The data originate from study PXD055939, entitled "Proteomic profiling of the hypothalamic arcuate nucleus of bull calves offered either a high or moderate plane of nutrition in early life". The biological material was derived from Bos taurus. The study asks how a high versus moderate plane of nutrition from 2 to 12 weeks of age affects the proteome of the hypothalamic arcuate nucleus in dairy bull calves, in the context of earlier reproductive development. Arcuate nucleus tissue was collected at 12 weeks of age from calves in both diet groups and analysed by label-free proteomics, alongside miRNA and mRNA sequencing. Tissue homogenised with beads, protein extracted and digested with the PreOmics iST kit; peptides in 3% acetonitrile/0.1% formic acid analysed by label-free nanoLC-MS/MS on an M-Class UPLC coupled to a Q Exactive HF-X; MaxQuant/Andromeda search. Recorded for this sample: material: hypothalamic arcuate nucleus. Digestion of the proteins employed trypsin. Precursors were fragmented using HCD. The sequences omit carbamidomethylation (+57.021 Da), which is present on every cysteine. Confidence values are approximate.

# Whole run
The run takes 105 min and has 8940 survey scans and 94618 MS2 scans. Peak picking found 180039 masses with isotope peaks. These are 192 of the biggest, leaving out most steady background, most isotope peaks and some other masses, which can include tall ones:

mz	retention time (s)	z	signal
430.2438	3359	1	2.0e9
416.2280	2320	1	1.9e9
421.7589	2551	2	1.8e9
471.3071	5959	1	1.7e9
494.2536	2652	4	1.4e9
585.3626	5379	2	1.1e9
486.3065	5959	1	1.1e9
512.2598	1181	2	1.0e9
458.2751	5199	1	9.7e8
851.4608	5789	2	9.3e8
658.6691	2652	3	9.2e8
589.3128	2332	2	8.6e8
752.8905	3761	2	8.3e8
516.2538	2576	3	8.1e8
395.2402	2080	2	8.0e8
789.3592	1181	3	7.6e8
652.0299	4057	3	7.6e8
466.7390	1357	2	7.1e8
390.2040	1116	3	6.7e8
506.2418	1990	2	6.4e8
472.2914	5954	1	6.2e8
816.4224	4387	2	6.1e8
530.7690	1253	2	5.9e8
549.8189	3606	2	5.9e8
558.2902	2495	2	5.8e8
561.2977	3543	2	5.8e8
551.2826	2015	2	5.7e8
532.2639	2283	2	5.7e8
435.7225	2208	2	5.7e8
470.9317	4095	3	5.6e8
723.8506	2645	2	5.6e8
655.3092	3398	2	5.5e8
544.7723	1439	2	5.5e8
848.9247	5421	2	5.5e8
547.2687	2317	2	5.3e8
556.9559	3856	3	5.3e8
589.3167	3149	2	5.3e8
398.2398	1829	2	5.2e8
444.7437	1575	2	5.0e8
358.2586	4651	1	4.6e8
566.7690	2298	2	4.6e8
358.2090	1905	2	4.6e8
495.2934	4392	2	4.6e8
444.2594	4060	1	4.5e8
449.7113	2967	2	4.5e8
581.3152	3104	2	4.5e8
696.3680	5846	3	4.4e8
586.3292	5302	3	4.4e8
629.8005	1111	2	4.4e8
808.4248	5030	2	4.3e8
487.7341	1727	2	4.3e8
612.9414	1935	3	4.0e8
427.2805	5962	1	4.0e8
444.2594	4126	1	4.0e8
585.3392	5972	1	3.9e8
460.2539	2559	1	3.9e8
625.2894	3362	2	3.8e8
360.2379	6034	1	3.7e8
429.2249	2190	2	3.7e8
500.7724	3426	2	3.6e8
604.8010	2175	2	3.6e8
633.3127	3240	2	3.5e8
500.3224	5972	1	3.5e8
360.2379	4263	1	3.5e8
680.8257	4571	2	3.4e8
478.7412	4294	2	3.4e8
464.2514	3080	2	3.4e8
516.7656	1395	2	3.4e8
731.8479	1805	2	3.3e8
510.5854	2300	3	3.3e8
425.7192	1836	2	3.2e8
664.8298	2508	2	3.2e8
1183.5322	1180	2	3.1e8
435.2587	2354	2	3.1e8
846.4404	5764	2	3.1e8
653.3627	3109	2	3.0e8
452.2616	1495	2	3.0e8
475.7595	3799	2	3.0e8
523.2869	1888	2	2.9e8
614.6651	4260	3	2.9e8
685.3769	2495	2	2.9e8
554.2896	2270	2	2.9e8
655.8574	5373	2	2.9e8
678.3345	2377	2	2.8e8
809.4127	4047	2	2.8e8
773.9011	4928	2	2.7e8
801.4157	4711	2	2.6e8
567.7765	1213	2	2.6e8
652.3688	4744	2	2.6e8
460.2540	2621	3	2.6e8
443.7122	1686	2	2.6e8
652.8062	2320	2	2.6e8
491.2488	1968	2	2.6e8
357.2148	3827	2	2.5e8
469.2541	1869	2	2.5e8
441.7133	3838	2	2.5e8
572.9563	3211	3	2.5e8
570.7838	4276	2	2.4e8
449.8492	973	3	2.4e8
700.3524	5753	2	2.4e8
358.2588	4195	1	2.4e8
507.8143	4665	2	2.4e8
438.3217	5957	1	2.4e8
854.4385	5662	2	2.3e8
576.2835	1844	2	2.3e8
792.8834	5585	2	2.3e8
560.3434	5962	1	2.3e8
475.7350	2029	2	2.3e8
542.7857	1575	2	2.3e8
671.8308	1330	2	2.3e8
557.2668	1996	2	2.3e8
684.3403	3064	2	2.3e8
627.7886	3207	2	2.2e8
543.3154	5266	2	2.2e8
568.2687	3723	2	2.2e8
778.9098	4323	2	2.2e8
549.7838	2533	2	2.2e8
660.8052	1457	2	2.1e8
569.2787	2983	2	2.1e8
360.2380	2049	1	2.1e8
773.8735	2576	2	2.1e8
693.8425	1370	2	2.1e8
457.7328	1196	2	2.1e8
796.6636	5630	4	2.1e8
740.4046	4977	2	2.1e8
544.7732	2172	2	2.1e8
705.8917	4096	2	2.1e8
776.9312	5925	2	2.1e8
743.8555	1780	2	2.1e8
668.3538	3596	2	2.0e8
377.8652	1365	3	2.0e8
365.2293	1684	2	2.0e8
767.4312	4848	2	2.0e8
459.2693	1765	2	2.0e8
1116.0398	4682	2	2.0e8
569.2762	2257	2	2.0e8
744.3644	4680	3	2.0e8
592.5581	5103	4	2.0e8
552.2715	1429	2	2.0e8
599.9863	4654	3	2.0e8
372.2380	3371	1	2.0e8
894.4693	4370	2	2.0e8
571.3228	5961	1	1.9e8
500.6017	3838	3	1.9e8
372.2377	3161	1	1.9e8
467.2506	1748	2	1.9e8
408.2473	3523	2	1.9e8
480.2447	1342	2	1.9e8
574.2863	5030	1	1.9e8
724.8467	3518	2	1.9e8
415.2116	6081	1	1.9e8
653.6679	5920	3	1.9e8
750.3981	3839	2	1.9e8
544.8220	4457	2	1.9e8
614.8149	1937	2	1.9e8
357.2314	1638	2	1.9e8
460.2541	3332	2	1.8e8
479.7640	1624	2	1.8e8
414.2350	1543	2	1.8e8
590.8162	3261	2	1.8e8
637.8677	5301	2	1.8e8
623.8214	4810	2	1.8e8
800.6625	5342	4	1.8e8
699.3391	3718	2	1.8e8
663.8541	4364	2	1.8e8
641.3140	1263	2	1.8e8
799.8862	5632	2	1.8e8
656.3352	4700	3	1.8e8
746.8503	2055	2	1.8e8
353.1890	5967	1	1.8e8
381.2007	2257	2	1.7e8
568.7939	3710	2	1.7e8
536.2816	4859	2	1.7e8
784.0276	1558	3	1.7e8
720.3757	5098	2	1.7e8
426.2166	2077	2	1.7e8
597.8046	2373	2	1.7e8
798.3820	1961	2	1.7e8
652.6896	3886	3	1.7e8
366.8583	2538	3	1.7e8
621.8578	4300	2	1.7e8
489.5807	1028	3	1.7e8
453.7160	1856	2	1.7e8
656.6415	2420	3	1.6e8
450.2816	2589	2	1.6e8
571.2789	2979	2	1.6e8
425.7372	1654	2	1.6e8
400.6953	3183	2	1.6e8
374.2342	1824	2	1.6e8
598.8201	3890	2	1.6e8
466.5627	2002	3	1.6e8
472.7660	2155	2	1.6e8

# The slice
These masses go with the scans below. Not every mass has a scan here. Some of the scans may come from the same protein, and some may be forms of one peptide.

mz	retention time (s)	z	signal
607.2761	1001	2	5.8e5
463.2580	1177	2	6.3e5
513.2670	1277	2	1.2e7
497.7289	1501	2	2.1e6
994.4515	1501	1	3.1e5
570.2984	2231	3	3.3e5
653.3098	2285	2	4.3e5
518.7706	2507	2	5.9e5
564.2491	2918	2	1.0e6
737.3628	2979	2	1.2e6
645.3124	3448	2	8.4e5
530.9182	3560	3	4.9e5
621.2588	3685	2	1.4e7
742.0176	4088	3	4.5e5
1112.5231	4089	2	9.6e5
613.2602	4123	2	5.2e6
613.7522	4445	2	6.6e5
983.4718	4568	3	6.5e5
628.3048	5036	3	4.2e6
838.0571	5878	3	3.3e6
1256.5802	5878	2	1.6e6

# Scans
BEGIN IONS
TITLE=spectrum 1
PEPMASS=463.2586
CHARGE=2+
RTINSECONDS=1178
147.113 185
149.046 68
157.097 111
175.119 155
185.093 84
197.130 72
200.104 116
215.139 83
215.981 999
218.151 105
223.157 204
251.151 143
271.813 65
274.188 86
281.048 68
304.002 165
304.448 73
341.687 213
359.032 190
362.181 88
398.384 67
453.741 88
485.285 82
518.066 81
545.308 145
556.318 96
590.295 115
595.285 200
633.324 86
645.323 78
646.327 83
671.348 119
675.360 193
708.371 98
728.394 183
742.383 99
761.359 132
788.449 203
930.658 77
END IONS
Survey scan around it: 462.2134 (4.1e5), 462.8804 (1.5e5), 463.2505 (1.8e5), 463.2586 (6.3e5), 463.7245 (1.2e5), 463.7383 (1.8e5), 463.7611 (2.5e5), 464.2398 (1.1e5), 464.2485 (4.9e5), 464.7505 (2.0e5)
Likeliest peptide: HLESQLAK (99%)
From: RB1-inducible coiled-coil protein 1 (RB1CC1, E1BH45)
Ion assignments:
223.157 → a2
788.449 → y7
595.285 → b5
147.113 → y1
251.151 → b2
218.151 → y2
708.371 → b6
362.181 → b3-H2O

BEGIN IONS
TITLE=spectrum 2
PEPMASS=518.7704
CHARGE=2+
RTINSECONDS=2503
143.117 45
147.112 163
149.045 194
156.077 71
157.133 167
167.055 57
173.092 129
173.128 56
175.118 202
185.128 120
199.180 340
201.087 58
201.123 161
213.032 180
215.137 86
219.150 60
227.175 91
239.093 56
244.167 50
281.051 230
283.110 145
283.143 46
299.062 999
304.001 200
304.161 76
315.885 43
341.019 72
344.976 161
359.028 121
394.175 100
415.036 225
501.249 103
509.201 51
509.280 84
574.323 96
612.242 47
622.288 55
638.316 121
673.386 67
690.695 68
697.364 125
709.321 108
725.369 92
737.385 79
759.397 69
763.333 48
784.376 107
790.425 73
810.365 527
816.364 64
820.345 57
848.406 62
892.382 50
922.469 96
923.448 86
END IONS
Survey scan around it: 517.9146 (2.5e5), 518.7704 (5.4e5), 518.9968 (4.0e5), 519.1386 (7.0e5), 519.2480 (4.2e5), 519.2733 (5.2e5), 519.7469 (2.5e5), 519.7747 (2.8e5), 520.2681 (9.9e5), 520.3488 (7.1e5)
Likeliest peptide: LLTSLDCSK (99%)
From: BTB/POZ domain-containing protein KCTD4 (KCTD4, A6H6X4)
Ion assignments:
810.365 → y7
199.180 → a2
147.112 → y1
709.321 → y6
394.175 → y3
227.175 → b2
923.448 → y8
622.288 → y5
509.201 → y4

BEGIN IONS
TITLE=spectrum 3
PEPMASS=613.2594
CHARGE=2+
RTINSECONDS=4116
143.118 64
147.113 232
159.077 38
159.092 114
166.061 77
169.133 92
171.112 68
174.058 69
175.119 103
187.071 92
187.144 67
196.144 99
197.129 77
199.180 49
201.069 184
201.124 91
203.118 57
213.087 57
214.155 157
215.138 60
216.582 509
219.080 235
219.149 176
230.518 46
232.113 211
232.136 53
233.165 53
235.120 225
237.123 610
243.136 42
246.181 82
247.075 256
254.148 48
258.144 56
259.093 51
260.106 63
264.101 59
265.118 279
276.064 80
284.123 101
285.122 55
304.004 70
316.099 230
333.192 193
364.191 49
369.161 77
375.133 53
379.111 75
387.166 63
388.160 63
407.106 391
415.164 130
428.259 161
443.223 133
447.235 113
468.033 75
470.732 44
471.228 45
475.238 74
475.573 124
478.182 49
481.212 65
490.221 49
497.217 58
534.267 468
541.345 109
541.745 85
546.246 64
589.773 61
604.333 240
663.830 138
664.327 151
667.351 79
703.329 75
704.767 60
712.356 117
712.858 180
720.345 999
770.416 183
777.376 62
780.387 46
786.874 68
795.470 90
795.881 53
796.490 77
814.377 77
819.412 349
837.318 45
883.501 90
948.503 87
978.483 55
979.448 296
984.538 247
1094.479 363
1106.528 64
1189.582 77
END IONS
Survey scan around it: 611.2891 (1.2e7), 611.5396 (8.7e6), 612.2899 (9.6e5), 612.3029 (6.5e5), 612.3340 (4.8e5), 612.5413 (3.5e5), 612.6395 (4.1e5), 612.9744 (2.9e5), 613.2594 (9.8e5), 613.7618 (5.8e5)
Likeliest peptide: MDCVWSNWK (99%)
From: Reticulon (RTN1, Q1LZ76)
Ion assignments:
720.345 → y5
534.267 → y4
407.106 → b3
1094.479 → y8
819.412 → y6
979.448 → y7
247.075 → b2
219.080 → a2
147.113 → y1
333.192 → y2
159.092 → imm W
447.235 → y3
379.111 → a3
388.160 → internal WSN
375.133 → internal DCV
490.221 → y7++

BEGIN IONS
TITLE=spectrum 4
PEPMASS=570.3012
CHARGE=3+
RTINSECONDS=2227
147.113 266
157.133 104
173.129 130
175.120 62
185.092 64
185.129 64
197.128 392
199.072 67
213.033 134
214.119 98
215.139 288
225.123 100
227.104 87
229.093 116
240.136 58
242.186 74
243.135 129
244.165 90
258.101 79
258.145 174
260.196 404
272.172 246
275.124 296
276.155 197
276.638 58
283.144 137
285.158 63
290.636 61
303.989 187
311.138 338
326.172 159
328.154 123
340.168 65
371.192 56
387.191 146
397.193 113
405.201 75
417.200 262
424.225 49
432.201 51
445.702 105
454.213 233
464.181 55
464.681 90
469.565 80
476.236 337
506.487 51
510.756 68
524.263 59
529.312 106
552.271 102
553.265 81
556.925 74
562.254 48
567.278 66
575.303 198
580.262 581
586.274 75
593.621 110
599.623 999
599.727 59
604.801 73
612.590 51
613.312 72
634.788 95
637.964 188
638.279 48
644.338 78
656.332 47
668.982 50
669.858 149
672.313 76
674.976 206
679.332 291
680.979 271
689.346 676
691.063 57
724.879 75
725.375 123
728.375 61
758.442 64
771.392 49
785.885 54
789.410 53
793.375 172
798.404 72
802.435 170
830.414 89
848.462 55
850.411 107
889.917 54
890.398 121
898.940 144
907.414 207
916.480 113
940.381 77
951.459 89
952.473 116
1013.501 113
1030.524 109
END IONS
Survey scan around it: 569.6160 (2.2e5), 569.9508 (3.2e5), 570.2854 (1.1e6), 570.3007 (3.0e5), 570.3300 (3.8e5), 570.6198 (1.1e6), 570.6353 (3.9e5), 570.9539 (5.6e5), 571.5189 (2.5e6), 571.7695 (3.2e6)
Likeliest peptide: IEQIQDSHAAVIQEK (99%)
From: RB1-inducible coiled-coil protein 1 (RB1CC1, E1BH45)
Ion assignments:
476.236 → b8++
215.139 → a2
147.113 → y1
276.155 → y2
258.145 → y2-H2O
669.858 → y12++
387.191 → y3-NH3
243.135 → b2
725.375 → y13-NH3++
225.123 → b2-H2O
951.459 → b8
644.338 → b12-H2O++
724.879 → y13-H2O++
604.801 → y11-NH3++
613.312 → y11++
798.404 → y14++
758.442 → y7
371.192 → b3
789.410 → y14-H2O++
Probably mixed in: HHAAYVNNLNVAEEK/3 at m/z 570.29, with b2 275.124, y3 405.201, b4 417.200, y5 575.303, b5 580.262, b6 679.332, y6 689.346, b7 793.375, y7 802.435, b8 907.414, y8 916.480, y9 1030.524

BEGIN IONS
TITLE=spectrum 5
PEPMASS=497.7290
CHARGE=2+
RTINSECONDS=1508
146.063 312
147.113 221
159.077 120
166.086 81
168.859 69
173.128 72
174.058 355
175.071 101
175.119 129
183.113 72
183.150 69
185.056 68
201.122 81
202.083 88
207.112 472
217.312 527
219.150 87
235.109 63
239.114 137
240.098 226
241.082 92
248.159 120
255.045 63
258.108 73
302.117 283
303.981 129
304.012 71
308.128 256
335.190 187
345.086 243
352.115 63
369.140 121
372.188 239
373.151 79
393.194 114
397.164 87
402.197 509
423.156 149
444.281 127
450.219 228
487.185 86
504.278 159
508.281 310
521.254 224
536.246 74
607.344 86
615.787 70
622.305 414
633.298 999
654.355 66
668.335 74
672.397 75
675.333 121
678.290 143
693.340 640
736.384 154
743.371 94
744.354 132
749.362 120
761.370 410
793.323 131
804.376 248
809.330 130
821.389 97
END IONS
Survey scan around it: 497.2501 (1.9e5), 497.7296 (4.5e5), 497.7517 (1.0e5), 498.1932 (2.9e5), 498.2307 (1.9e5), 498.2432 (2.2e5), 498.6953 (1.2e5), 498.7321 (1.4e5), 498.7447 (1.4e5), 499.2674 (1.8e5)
Likeliest peptide: (+42.01)-MQATADSTK (99%)
From: Reticulon (RTN1, Q1LZ76)
Ion assignments:
693.340 → y7
402.197 → y8-H2O++
622.305 → y6
174.058 → b1
146.063 → a1
302.117 → b2
804.376 → y8-NH3
372.188 → internal QATA
450.219 → y4
521.254 → y5
147.113 → y1
335.190 → y3
675.333 → y7-H2O
248.159 → y2
821.389 → y8
373.151 → b3

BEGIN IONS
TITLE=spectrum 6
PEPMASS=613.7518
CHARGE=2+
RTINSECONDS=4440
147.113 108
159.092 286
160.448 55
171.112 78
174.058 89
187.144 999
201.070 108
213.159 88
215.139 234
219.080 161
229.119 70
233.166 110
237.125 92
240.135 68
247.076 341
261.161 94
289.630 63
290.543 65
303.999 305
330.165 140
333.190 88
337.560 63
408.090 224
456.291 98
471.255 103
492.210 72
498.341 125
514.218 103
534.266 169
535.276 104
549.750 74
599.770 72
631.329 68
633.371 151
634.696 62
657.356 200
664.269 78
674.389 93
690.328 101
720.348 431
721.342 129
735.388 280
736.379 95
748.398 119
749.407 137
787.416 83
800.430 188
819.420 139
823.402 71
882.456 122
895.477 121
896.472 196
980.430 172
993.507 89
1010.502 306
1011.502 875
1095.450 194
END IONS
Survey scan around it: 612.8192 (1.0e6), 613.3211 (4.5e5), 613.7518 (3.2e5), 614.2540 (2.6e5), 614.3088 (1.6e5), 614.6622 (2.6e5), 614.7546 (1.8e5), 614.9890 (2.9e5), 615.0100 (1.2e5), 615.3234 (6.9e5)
Likeliest peptide: no confident match

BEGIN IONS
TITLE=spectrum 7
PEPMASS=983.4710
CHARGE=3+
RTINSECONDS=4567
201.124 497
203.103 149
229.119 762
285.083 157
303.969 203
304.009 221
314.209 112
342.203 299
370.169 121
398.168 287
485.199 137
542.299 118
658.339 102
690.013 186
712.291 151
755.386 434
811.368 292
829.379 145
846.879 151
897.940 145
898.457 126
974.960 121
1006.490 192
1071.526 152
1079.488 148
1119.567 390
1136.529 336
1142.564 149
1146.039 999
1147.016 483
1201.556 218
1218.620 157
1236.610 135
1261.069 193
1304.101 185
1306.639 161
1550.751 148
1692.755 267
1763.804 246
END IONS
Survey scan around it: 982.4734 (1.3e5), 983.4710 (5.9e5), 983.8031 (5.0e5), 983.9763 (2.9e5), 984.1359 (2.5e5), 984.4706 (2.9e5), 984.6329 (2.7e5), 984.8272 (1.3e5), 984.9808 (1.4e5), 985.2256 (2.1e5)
Likeliest peptide: DLLSTQPSETLASSDNFASTQPTHSWK (90%)
From: Survival of motor neuron-related-splicing factor 30 (SMNDC1, Q3T045)
Ion assignments:
1146.039 → y21++
229.119 → b2
201.124 → a2
755.386 → b7
342.203 → b3
1692.755 → y15
1763.804 → y16
1201.556 → y22-NH3++
1304.101 → y24++
1071.526 → y9
846.879 → y15++
1142.564 → y10
314.209 → a3
658.339 → b6

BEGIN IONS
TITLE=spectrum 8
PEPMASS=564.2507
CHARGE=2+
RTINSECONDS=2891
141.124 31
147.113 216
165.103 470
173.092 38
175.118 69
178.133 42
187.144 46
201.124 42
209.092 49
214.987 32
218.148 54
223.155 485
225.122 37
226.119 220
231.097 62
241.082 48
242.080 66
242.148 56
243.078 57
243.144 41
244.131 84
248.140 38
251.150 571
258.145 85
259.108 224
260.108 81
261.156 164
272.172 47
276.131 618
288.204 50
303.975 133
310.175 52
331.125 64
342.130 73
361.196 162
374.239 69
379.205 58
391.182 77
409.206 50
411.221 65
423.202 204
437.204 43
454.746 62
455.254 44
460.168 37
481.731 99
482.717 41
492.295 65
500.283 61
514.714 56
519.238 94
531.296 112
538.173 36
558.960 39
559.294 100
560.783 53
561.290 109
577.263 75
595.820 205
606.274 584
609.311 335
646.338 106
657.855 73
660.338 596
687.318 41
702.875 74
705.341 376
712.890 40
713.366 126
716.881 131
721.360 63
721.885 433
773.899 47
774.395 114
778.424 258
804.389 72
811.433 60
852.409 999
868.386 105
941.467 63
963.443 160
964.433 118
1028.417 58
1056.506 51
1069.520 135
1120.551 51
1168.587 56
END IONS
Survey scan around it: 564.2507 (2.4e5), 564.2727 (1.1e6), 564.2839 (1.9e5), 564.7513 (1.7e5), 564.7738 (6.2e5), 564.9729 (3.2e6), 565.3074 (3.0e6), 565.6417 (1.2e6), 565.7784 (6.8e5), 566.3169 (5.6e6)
Likeliest peptide: VCM(+15.99)YFTYK (90%)
From: Elongin-C (ELOC, Q2KII4)
Ion assignments:
147.113 → y1
868.386 → y6
260.108 → b2
804.389 → y6-CH4SO
411.221 → y3
721.360 → y5
1028.417 → y7
514.714 → y7++
310.175 → y2
482.717 → y7-CH4SO++
Probably mixed in: FQFVSGADEK/2 at m/z 564.27, with b2 276.131, y3 391.182, b3 423.202, y5 519.238, y6 606.274, y7 705.341, y8 852.409

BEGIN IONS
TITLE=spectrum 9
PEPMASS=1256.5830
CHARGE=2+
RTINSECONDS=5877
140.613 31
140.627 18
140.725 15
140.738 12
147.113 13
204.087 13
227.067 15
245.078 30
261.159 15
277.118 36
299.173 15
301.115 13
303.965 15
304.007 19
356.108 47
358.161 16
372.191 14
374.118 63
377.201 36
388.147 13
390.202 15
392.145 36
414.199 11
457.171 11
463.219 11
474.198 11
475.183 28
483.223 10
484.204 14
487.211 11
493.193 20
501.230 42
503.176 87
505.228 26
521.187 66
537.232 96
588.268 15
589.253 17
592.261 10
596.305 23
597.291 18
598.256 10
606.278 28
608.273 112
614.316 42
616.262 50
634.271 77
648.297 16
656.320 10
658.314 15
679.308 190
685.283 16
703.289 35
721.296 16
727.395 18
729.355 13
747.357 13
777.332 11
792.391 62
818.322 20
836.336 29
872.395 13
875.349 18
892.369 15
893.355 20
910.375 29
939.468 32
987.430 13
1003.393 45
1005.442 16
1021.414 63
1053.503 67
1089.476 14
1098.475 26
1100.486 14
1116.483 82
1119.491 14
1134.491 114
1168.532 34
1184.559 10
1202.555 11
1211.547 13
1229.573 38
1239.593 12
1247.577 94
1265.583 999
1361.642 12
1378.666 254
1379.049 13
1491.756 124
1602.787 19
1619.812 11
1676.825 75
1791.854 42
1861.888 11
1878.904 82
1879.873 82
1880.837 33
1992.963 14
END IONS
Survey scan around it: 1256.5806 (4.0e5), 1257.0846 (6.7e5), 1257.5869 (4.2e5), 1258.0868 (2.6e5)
Likeliest peptide: EDEFLSDGQLLPDNFIAACTEK (99%)
From: S-formylglutathione hydrolase (ESD, Q08E20)
Ion assignments:
1265.583 → y11
1378.666 → y12
679.308 → y6
1491.756 → y13
1134.491 → b10
608.273 → y5
537.232 → y4
1247.577 → b11
503.176 → b4-H2O
1116.483 → b10-H2O
1878.904 → y17
634.271 → b5
1676.825 → y15
1053.503 → y9
521.187 → b4
1021.414 → b9
374.118 → b3
792.391 → y7
616.262 → b5-H2O
356.108 → b3-H2O
1003.393 → b9-H2O
1791.854 → y16
1229.573 → b11-H2O
392.145 → internal DEF
377.201 → y3
277.118 → internal EF
703.289 → b6-H2O
1168.532 → y10
939.468 → y8
245.078 → b2
836.336 → b7
606.278 → a5
505.228 → internal DEFL
493.193 → a4
893.355 → b8
818.322 → b7-H2O
1602.787 → y14-NH3
875.349 → b8-H2O
721.296 → b6
299.173 → internal GQL
261.159 → internal FL
390.202 → internal EFL
227.067 → b2-H2O
372.191 → internal EFL-H2O
301.115 → internal DGQ
147.113 → y1
388.147 → internal SDGQ
1361.642 → y12-NH3
1619.812 → y14
474.198 → internal PDNF
1861.888 → y17-NH3
414.199 → internal DGQL
463.219 → internal FLSD

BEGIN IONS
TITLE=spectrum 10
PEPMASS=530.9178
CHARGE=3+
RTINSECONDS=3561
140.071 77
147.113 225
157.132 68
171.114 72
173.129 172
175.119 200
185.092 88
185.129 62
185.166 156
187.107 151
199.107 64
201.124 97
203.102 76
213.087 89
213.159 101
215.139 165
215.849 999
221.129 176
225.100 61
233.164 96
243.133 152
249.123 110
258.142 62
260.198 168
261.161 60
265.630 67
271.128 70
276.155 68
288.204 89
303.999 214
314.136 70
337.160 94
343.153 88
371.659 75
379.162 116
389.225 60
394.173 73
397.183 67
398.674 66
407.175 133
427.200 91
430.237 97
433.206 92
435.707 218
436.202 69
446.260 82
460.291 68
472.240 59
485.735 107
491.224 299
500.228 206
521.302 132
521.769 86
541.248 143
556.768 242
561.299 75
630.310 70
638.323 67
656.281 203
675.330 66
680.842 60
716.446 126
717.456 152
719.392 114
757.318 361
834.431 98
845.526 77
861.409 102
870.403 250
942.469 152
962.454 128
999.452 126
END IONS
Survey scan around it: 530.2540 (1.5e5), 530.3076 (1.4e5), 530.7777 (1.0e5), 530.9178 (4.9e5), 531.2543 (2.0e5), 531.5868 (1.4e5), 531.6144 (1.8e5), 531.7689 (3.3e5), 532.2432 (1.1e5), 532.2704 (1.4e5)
Likeliest peptide: ETTFLEITDNHDR (99%)
From: BTB/POZ domain-containing protein KCTD4 (KCTD4, A6H6X4)
Ion assignments:
757.318 → y6
491.224 → y8-H2O++
870.403 → y7
556.768 → y9++
435.707 → y7++
500.228 → y8++
656.281 → y5
175.119 → y1
541.248 → y4
999.452 → y8
379.162 → y6++
834.431 → b7
427.200 → y3
213.087 → b2-H2O
203.102 → a2
630.310 → y10++
271.128 → y4++
314.136 → b3-H2O

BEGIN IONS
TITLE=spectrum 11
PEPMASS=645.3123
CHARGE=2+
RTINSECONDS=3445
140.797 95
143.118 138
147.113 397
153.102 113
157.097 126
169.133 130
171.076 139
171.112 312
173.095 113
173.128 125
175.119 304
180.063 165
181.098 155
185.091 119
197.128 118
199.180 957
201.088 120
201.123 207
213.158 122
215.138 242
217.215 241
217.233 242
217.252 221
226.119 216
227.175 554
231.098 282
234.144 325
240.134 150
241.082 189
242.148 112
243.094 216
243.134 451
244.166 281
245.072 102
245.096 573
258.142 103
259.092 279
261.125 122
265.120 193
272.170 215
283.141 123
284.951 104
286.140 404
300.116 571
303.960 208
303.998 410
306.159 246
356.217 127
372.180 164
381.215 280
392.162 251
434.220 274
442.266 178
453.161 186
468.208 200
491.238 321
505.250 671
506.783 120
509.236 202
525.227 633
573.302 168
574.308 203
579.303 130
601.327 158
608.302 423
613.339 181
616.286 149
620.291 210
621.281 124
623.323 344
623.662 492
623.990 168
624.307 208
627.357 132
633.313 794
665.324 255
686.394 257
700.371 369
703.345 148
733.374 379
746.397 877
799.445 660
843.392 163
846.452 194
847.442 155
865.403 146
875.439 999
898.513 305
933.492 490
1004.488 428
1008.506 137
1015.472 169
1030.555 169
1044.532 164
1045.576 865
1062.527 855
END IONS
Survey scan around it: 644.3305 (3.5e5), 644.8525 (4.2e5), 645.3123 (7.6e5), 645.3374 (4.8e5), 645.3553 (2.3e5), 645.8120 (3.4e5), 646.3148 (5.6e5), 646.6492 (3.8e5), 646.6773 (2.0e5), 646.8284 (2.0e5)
Likeliest peptide: GDLEELQAQMR (98%)
From: Outer mitochondrial membrane lipid metabolism regulator OPA3 (OPA3, A0A3Q1NN25)
Ion assignments:
875.439 → y7
746.397 → y6
633.313 → y5
505.250 → y4
1004.488 → y8
286.140 → b3
175.119 → y1
434.220 → y3
306.159 → y2
616.286 → y5-NH3
258.142 → a3
Probably mixed in: PM(+15.99)FVVNTNVPR/2 at m/z 645.34, with b2 245.096, y2 272.170, b3 392.162, y6 700.371, y7 799.445, y8 898.513, y9 1045.576

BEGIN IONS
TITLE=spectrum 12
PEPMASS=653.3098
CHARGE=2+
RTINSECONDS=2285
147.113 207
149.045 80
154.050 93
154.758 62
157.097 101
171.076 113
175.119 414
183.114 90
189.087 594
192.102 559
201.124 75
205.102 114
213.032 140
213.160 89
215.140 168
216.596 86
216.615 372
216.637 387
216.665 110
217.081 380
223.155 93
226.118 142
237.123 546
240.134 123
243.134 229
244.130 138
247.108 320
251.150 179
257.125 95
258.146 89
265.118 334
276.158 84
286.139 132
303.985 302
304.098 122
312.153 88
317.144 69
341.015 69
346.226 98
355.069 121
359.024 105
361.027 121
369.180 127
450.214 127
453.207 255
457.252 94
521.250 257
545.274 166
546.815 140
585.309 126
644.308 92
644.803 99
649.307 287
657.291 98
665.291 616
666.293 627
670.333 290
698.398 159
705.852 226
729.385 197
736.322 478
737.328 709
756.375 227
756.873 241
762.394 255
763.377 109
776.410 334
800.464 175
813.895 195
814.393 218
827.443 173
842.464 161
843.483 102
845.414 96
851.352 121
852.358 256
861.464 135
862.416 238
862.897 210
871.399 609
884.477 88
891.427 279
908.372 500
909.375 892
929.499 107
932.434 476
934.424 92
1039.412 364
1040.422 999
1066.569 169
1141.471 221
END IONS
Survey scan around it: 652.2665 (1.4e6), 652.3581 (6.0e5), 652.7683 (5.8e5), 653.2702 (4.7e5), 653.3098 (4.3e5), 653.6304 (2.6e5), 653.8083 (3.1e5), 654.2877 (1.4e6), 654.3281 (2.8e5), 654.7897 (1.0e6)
Relative to scan 11, the neutral mass is about 15.99 Da heavier. Shared peaks include scan 11's b3 and y1. Moved by the same mass: that scan's y3 to 450.214, y4 to 521.250, y5 to 649.307, y6 to 762.394, y7 to 891.427.
Likeliest peptide: GDLEELQAQM(+15.99)R (90%)
From: Outer mitochondrial membrane lipid metabolism regulator OPA3 (OPA3, A0A3Q1NN25)
Ion assignments:
175.119 → y1
649.307 → y5
891.427 → y7
521.250 → y4
762.394 → y6
698.398 → y6-CH4SO
286.139 → b3
450.214 → y3
585.309 → y5-CH4SO
644.803 → parent-NH3++
457.252 → y4-CH4SO
644.308 → parent-H2O++
258.146 → a3
Probably mixed in: YTMGDAPDYDR/2 at m/z 652.27, with b2 265.118, y3 453.207, y5 665.291, y6 736.322, y7 851.352, y8 908.372, y9 1039.412

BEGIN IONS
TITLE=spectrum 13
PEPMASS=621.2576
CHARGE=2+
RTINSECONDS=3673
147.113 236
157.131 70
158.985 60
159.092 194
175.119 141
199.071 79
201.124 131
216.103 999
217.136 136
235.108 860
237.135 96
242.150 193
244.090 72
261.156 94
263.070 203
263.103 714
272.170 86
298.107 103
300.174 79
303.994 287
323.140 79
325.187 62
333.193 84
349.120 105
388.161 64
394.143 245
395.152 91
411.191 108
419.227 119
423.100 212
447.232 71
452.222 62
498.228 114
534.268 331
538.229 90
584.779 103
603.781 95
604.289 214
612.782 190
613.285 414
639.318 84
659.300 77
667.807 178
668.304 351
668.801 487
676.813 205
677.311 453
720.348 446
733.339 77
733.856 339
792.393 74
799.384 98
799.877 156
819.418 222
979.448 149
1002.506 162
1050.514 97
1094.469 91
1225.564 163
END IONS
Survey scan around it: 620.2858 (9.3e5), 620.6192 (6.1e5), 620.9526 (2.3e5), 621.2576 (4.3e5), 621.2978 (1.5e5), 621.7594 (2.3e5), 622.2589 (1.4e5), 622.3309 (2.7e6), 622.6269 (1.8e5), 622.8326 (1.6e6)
Relative to scan 3, the neutral mass is about 16.00 Da heavier. Shared peaks include scan 3's y1, y2, y3, y4, y5, y6, y7 and y8. Shifted by that mass: that scan's b2 to 263.070, b3 to 423.100.
Likeliest peptide: M(+15.99)DCVWSNWK (99%)
From: Reticulon (RTN1, Q1LZ76)
Ion assignments:
720.348 → y5
534.268 → y4
147.113 → y1
819.418 → y6
423.100 → b3
263.070 → b2
159.092 → imm W
979.448 → y7
1094.469 → y8
333.193 → y2
199.071 → b2-CH4SO
447.232 → y3

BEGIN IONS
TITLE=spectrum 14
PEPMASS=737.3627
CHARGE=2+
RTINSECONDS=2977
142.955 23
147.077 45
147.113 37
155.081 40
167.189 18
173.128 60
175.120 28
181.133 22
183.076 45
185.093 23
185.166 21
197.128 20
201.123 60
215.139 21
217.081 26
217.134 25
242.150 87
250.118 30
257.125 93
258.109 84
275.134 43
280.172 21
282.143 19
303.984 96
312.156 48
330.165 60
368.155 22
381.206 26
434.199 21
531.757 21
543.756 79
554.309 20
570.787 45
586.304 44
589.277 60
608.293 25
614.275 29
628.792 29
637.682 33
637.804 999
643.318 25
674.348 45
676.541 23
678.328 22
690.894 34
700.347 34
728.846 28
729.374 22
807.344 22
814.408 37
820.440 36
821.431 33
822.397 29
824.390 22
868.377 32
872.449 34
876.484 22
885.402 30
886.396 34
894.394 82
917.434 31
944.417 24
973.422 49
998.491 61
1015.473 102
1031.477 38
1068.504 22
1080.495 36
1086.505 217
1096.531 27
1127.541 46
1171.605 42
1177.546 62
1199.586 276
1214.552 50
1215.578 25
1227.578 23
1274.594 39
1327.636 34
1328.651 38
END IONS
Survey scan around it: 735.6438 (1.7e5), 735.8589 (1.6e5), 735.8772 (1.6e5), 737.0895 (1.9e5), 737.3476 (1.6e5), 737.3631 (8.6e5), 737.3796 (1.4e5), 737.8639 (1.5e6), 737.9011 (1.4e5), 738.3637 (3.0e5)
Likeliest peptide: LSELDDRADALQAG (99%)
From: Vesicle-associated membrane protein 2 (VAMP2, P63026) (or a close relative)
Ion assignments:
1199.586 → b11
1086.505 → b10
1015.473 → b9
257.125 → y3-H2O
258.109 → y3-NH3
543.756 → b10++
201.123 → b2
173.128 → a2
330.165 → b3
312.156 → b3-H2O
1127.541 → y11-NH3
147.077 → y2
275.134 → y3
1031.477 → y10
1328.651 → b12 13C
1327.636 → b12
628.792 → y12-NH3++
728.846 → parent-NH3++
1068.504 → b10-H2O

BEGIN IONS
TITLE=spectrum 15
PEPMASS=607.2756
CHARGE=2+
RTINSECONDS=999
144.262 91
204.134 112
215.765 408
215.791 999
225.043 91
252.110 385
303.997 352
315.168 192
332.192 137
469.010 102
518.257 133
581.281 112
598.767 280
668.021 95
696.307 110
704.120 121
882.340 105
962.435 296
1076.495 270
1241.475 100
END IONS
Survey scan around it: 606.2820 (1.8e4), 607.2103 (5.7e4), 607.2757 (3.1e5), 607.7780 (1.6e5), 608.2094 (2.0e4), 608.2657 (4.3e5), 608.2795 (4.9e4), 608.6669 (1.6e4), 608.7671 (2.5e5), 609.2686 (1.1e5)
Likeliest peptide: HNSLEDADQGK (99%)
From: BTB/POZ domain-containing protein KCTD4 (KCTD4, A6H6X4)
Ion assignments:
252.110 → b2
962.435 → y9
598.767 → parent-NH3++
1076.495 → y10
315.168 → y3-NH3
332.192 → y3
518.257 → y5
204.134 → y2
696.307 → b6

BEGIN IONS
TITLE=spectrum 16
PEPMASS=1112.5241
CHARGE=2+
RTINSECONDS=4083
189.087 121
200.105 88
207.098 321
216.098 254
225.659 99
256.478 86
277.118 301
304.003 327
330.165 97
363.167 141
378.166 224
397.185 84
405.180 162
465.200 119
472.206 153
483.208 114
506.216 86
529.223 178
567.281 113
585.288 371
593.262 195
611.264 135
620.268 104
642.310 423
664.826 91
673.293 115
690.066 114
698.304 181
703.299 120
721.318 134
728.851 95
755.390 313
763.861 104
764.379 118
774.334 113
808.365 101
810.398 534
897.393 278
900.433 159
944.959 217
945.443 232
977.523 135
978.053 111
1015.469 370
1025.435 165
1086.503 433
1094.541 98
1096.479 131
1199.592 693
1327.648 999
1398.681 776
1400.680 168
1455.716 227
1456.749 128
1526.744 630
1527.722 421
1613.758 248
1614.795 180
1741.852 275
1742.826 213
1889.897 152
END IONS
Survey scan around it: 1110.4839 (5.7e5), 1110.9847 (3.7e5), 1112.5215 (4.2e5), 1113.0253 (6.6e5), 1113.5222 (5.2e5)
Compared with scan 14, the neutral mass is about 750.32 Da heavier. Shared peaks include that scan's b3, b9, b10, b11 and b12. Shifted by that mass: that scan's y2 to 897.393 (y9 here), y3 to 1025.435 (y10 here).
Likeliest peptide: LSELDDRADALQAGASQFETS (99%)
From: Vesicle-associated membrane protein 2 (VAMP2, P63026) (or a close relative)
Ion assignments:
1327.648 → b12
1398.681 → b13
1199.592 → b11
1526.744 → b15
1086.503 → b10
1015.469 → b9
207.098 → y2
277.118 → internal FE
897.393 → y9
1741.852 → b17
216.098 → internal SQ
1613.758 → b16
1455.716 → b14
378.166 → internal FET
944.959 → b18++
593.262 → y5-H2O
698.304 → y6
1025.435 → y10
900.433 → b8
363.167 → internal SQF
611.264 → y5
189.087 → y2-H2O
465.200 → y4-H2O
673.293 → b6
483.208 → y4
763.861 → b15++
330.165 → b3

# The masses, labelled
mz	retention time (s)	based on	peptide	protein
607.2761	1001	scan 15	HNSLEDADQGK	KCTD4
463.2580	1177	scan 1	HLESQLAK	RB1CC1
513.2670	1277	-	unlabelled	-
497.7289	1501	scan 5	(+42.01)-MQATADSTK	RTN1
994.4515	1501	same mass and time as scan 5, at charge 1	(+42.01)-MQATADSTK	RTN1
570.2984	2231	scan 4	IEQIQDSHAAVIQEK	RB1CC1
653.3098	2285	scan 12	GDLEELQAQM(+15.99)R	OPA3
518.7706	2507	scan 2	LLTSLDCSK	KCTD4
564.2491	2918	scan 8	VCM(+15.99)YFTYK	ELOC
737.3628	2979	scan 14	LSELDDRADALQAG	VAMP2 (or a close relative)
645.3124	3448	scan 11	GDLEELQAQMR	OPA3
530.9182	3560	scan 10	ETTFLEITDNHDR	KCTD4
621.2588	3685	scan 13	M(+15.99)DCVWSNWK	RTN1
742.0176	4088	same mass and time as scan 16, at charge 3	LSELDDRADALQAGASQFETS	VAMP2 (or a close relative)
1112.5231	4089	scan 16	LSELDDRADALQAGASQFETS	VAMP2 (or a close relative)
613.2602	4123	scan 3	MDCVWSNWK	RTN1
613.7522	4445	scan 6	unlabelled	-
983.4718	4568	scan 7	DLLSTQPSETLASSDNFASTQPTHSWK	SMNDC1
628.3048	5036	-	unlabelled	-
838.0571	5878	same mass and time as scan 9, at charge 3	EDEFLSDGQLLPDNFIAACTEK	ESD
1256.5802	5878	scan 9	EDEFLSDGQLLPDNFIAACTEK	ESD

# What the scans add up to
- Scans 1 and 4: 2 peptides of RB1-inducible coiled-coil protein 1 (RB1CC1, E1BH45). These scans cover residues 1024-1038 and 1265-1272 of its 1589 residues.
- Scans 2, 10 and 15: 3 peptides of BTB/POZ domain-containing protein KCTD4 (KCTD4, A6H6X4). These scans cover residues 18-28, 139-151 and 238-246 of its 259 residues.
- Scans 3, 5 and 13: 2 peptides of Reticulon (RTN1, Q1LZ76). These scans cover residues 1-18 of its 208 residues.
- Scans 14 and 16: 2 peptides of Vesicle-associated membrane protein 2 (VAMP2, P63026). These scans cover residues 60-80 of its 116 residues. Each could also come from a close relative.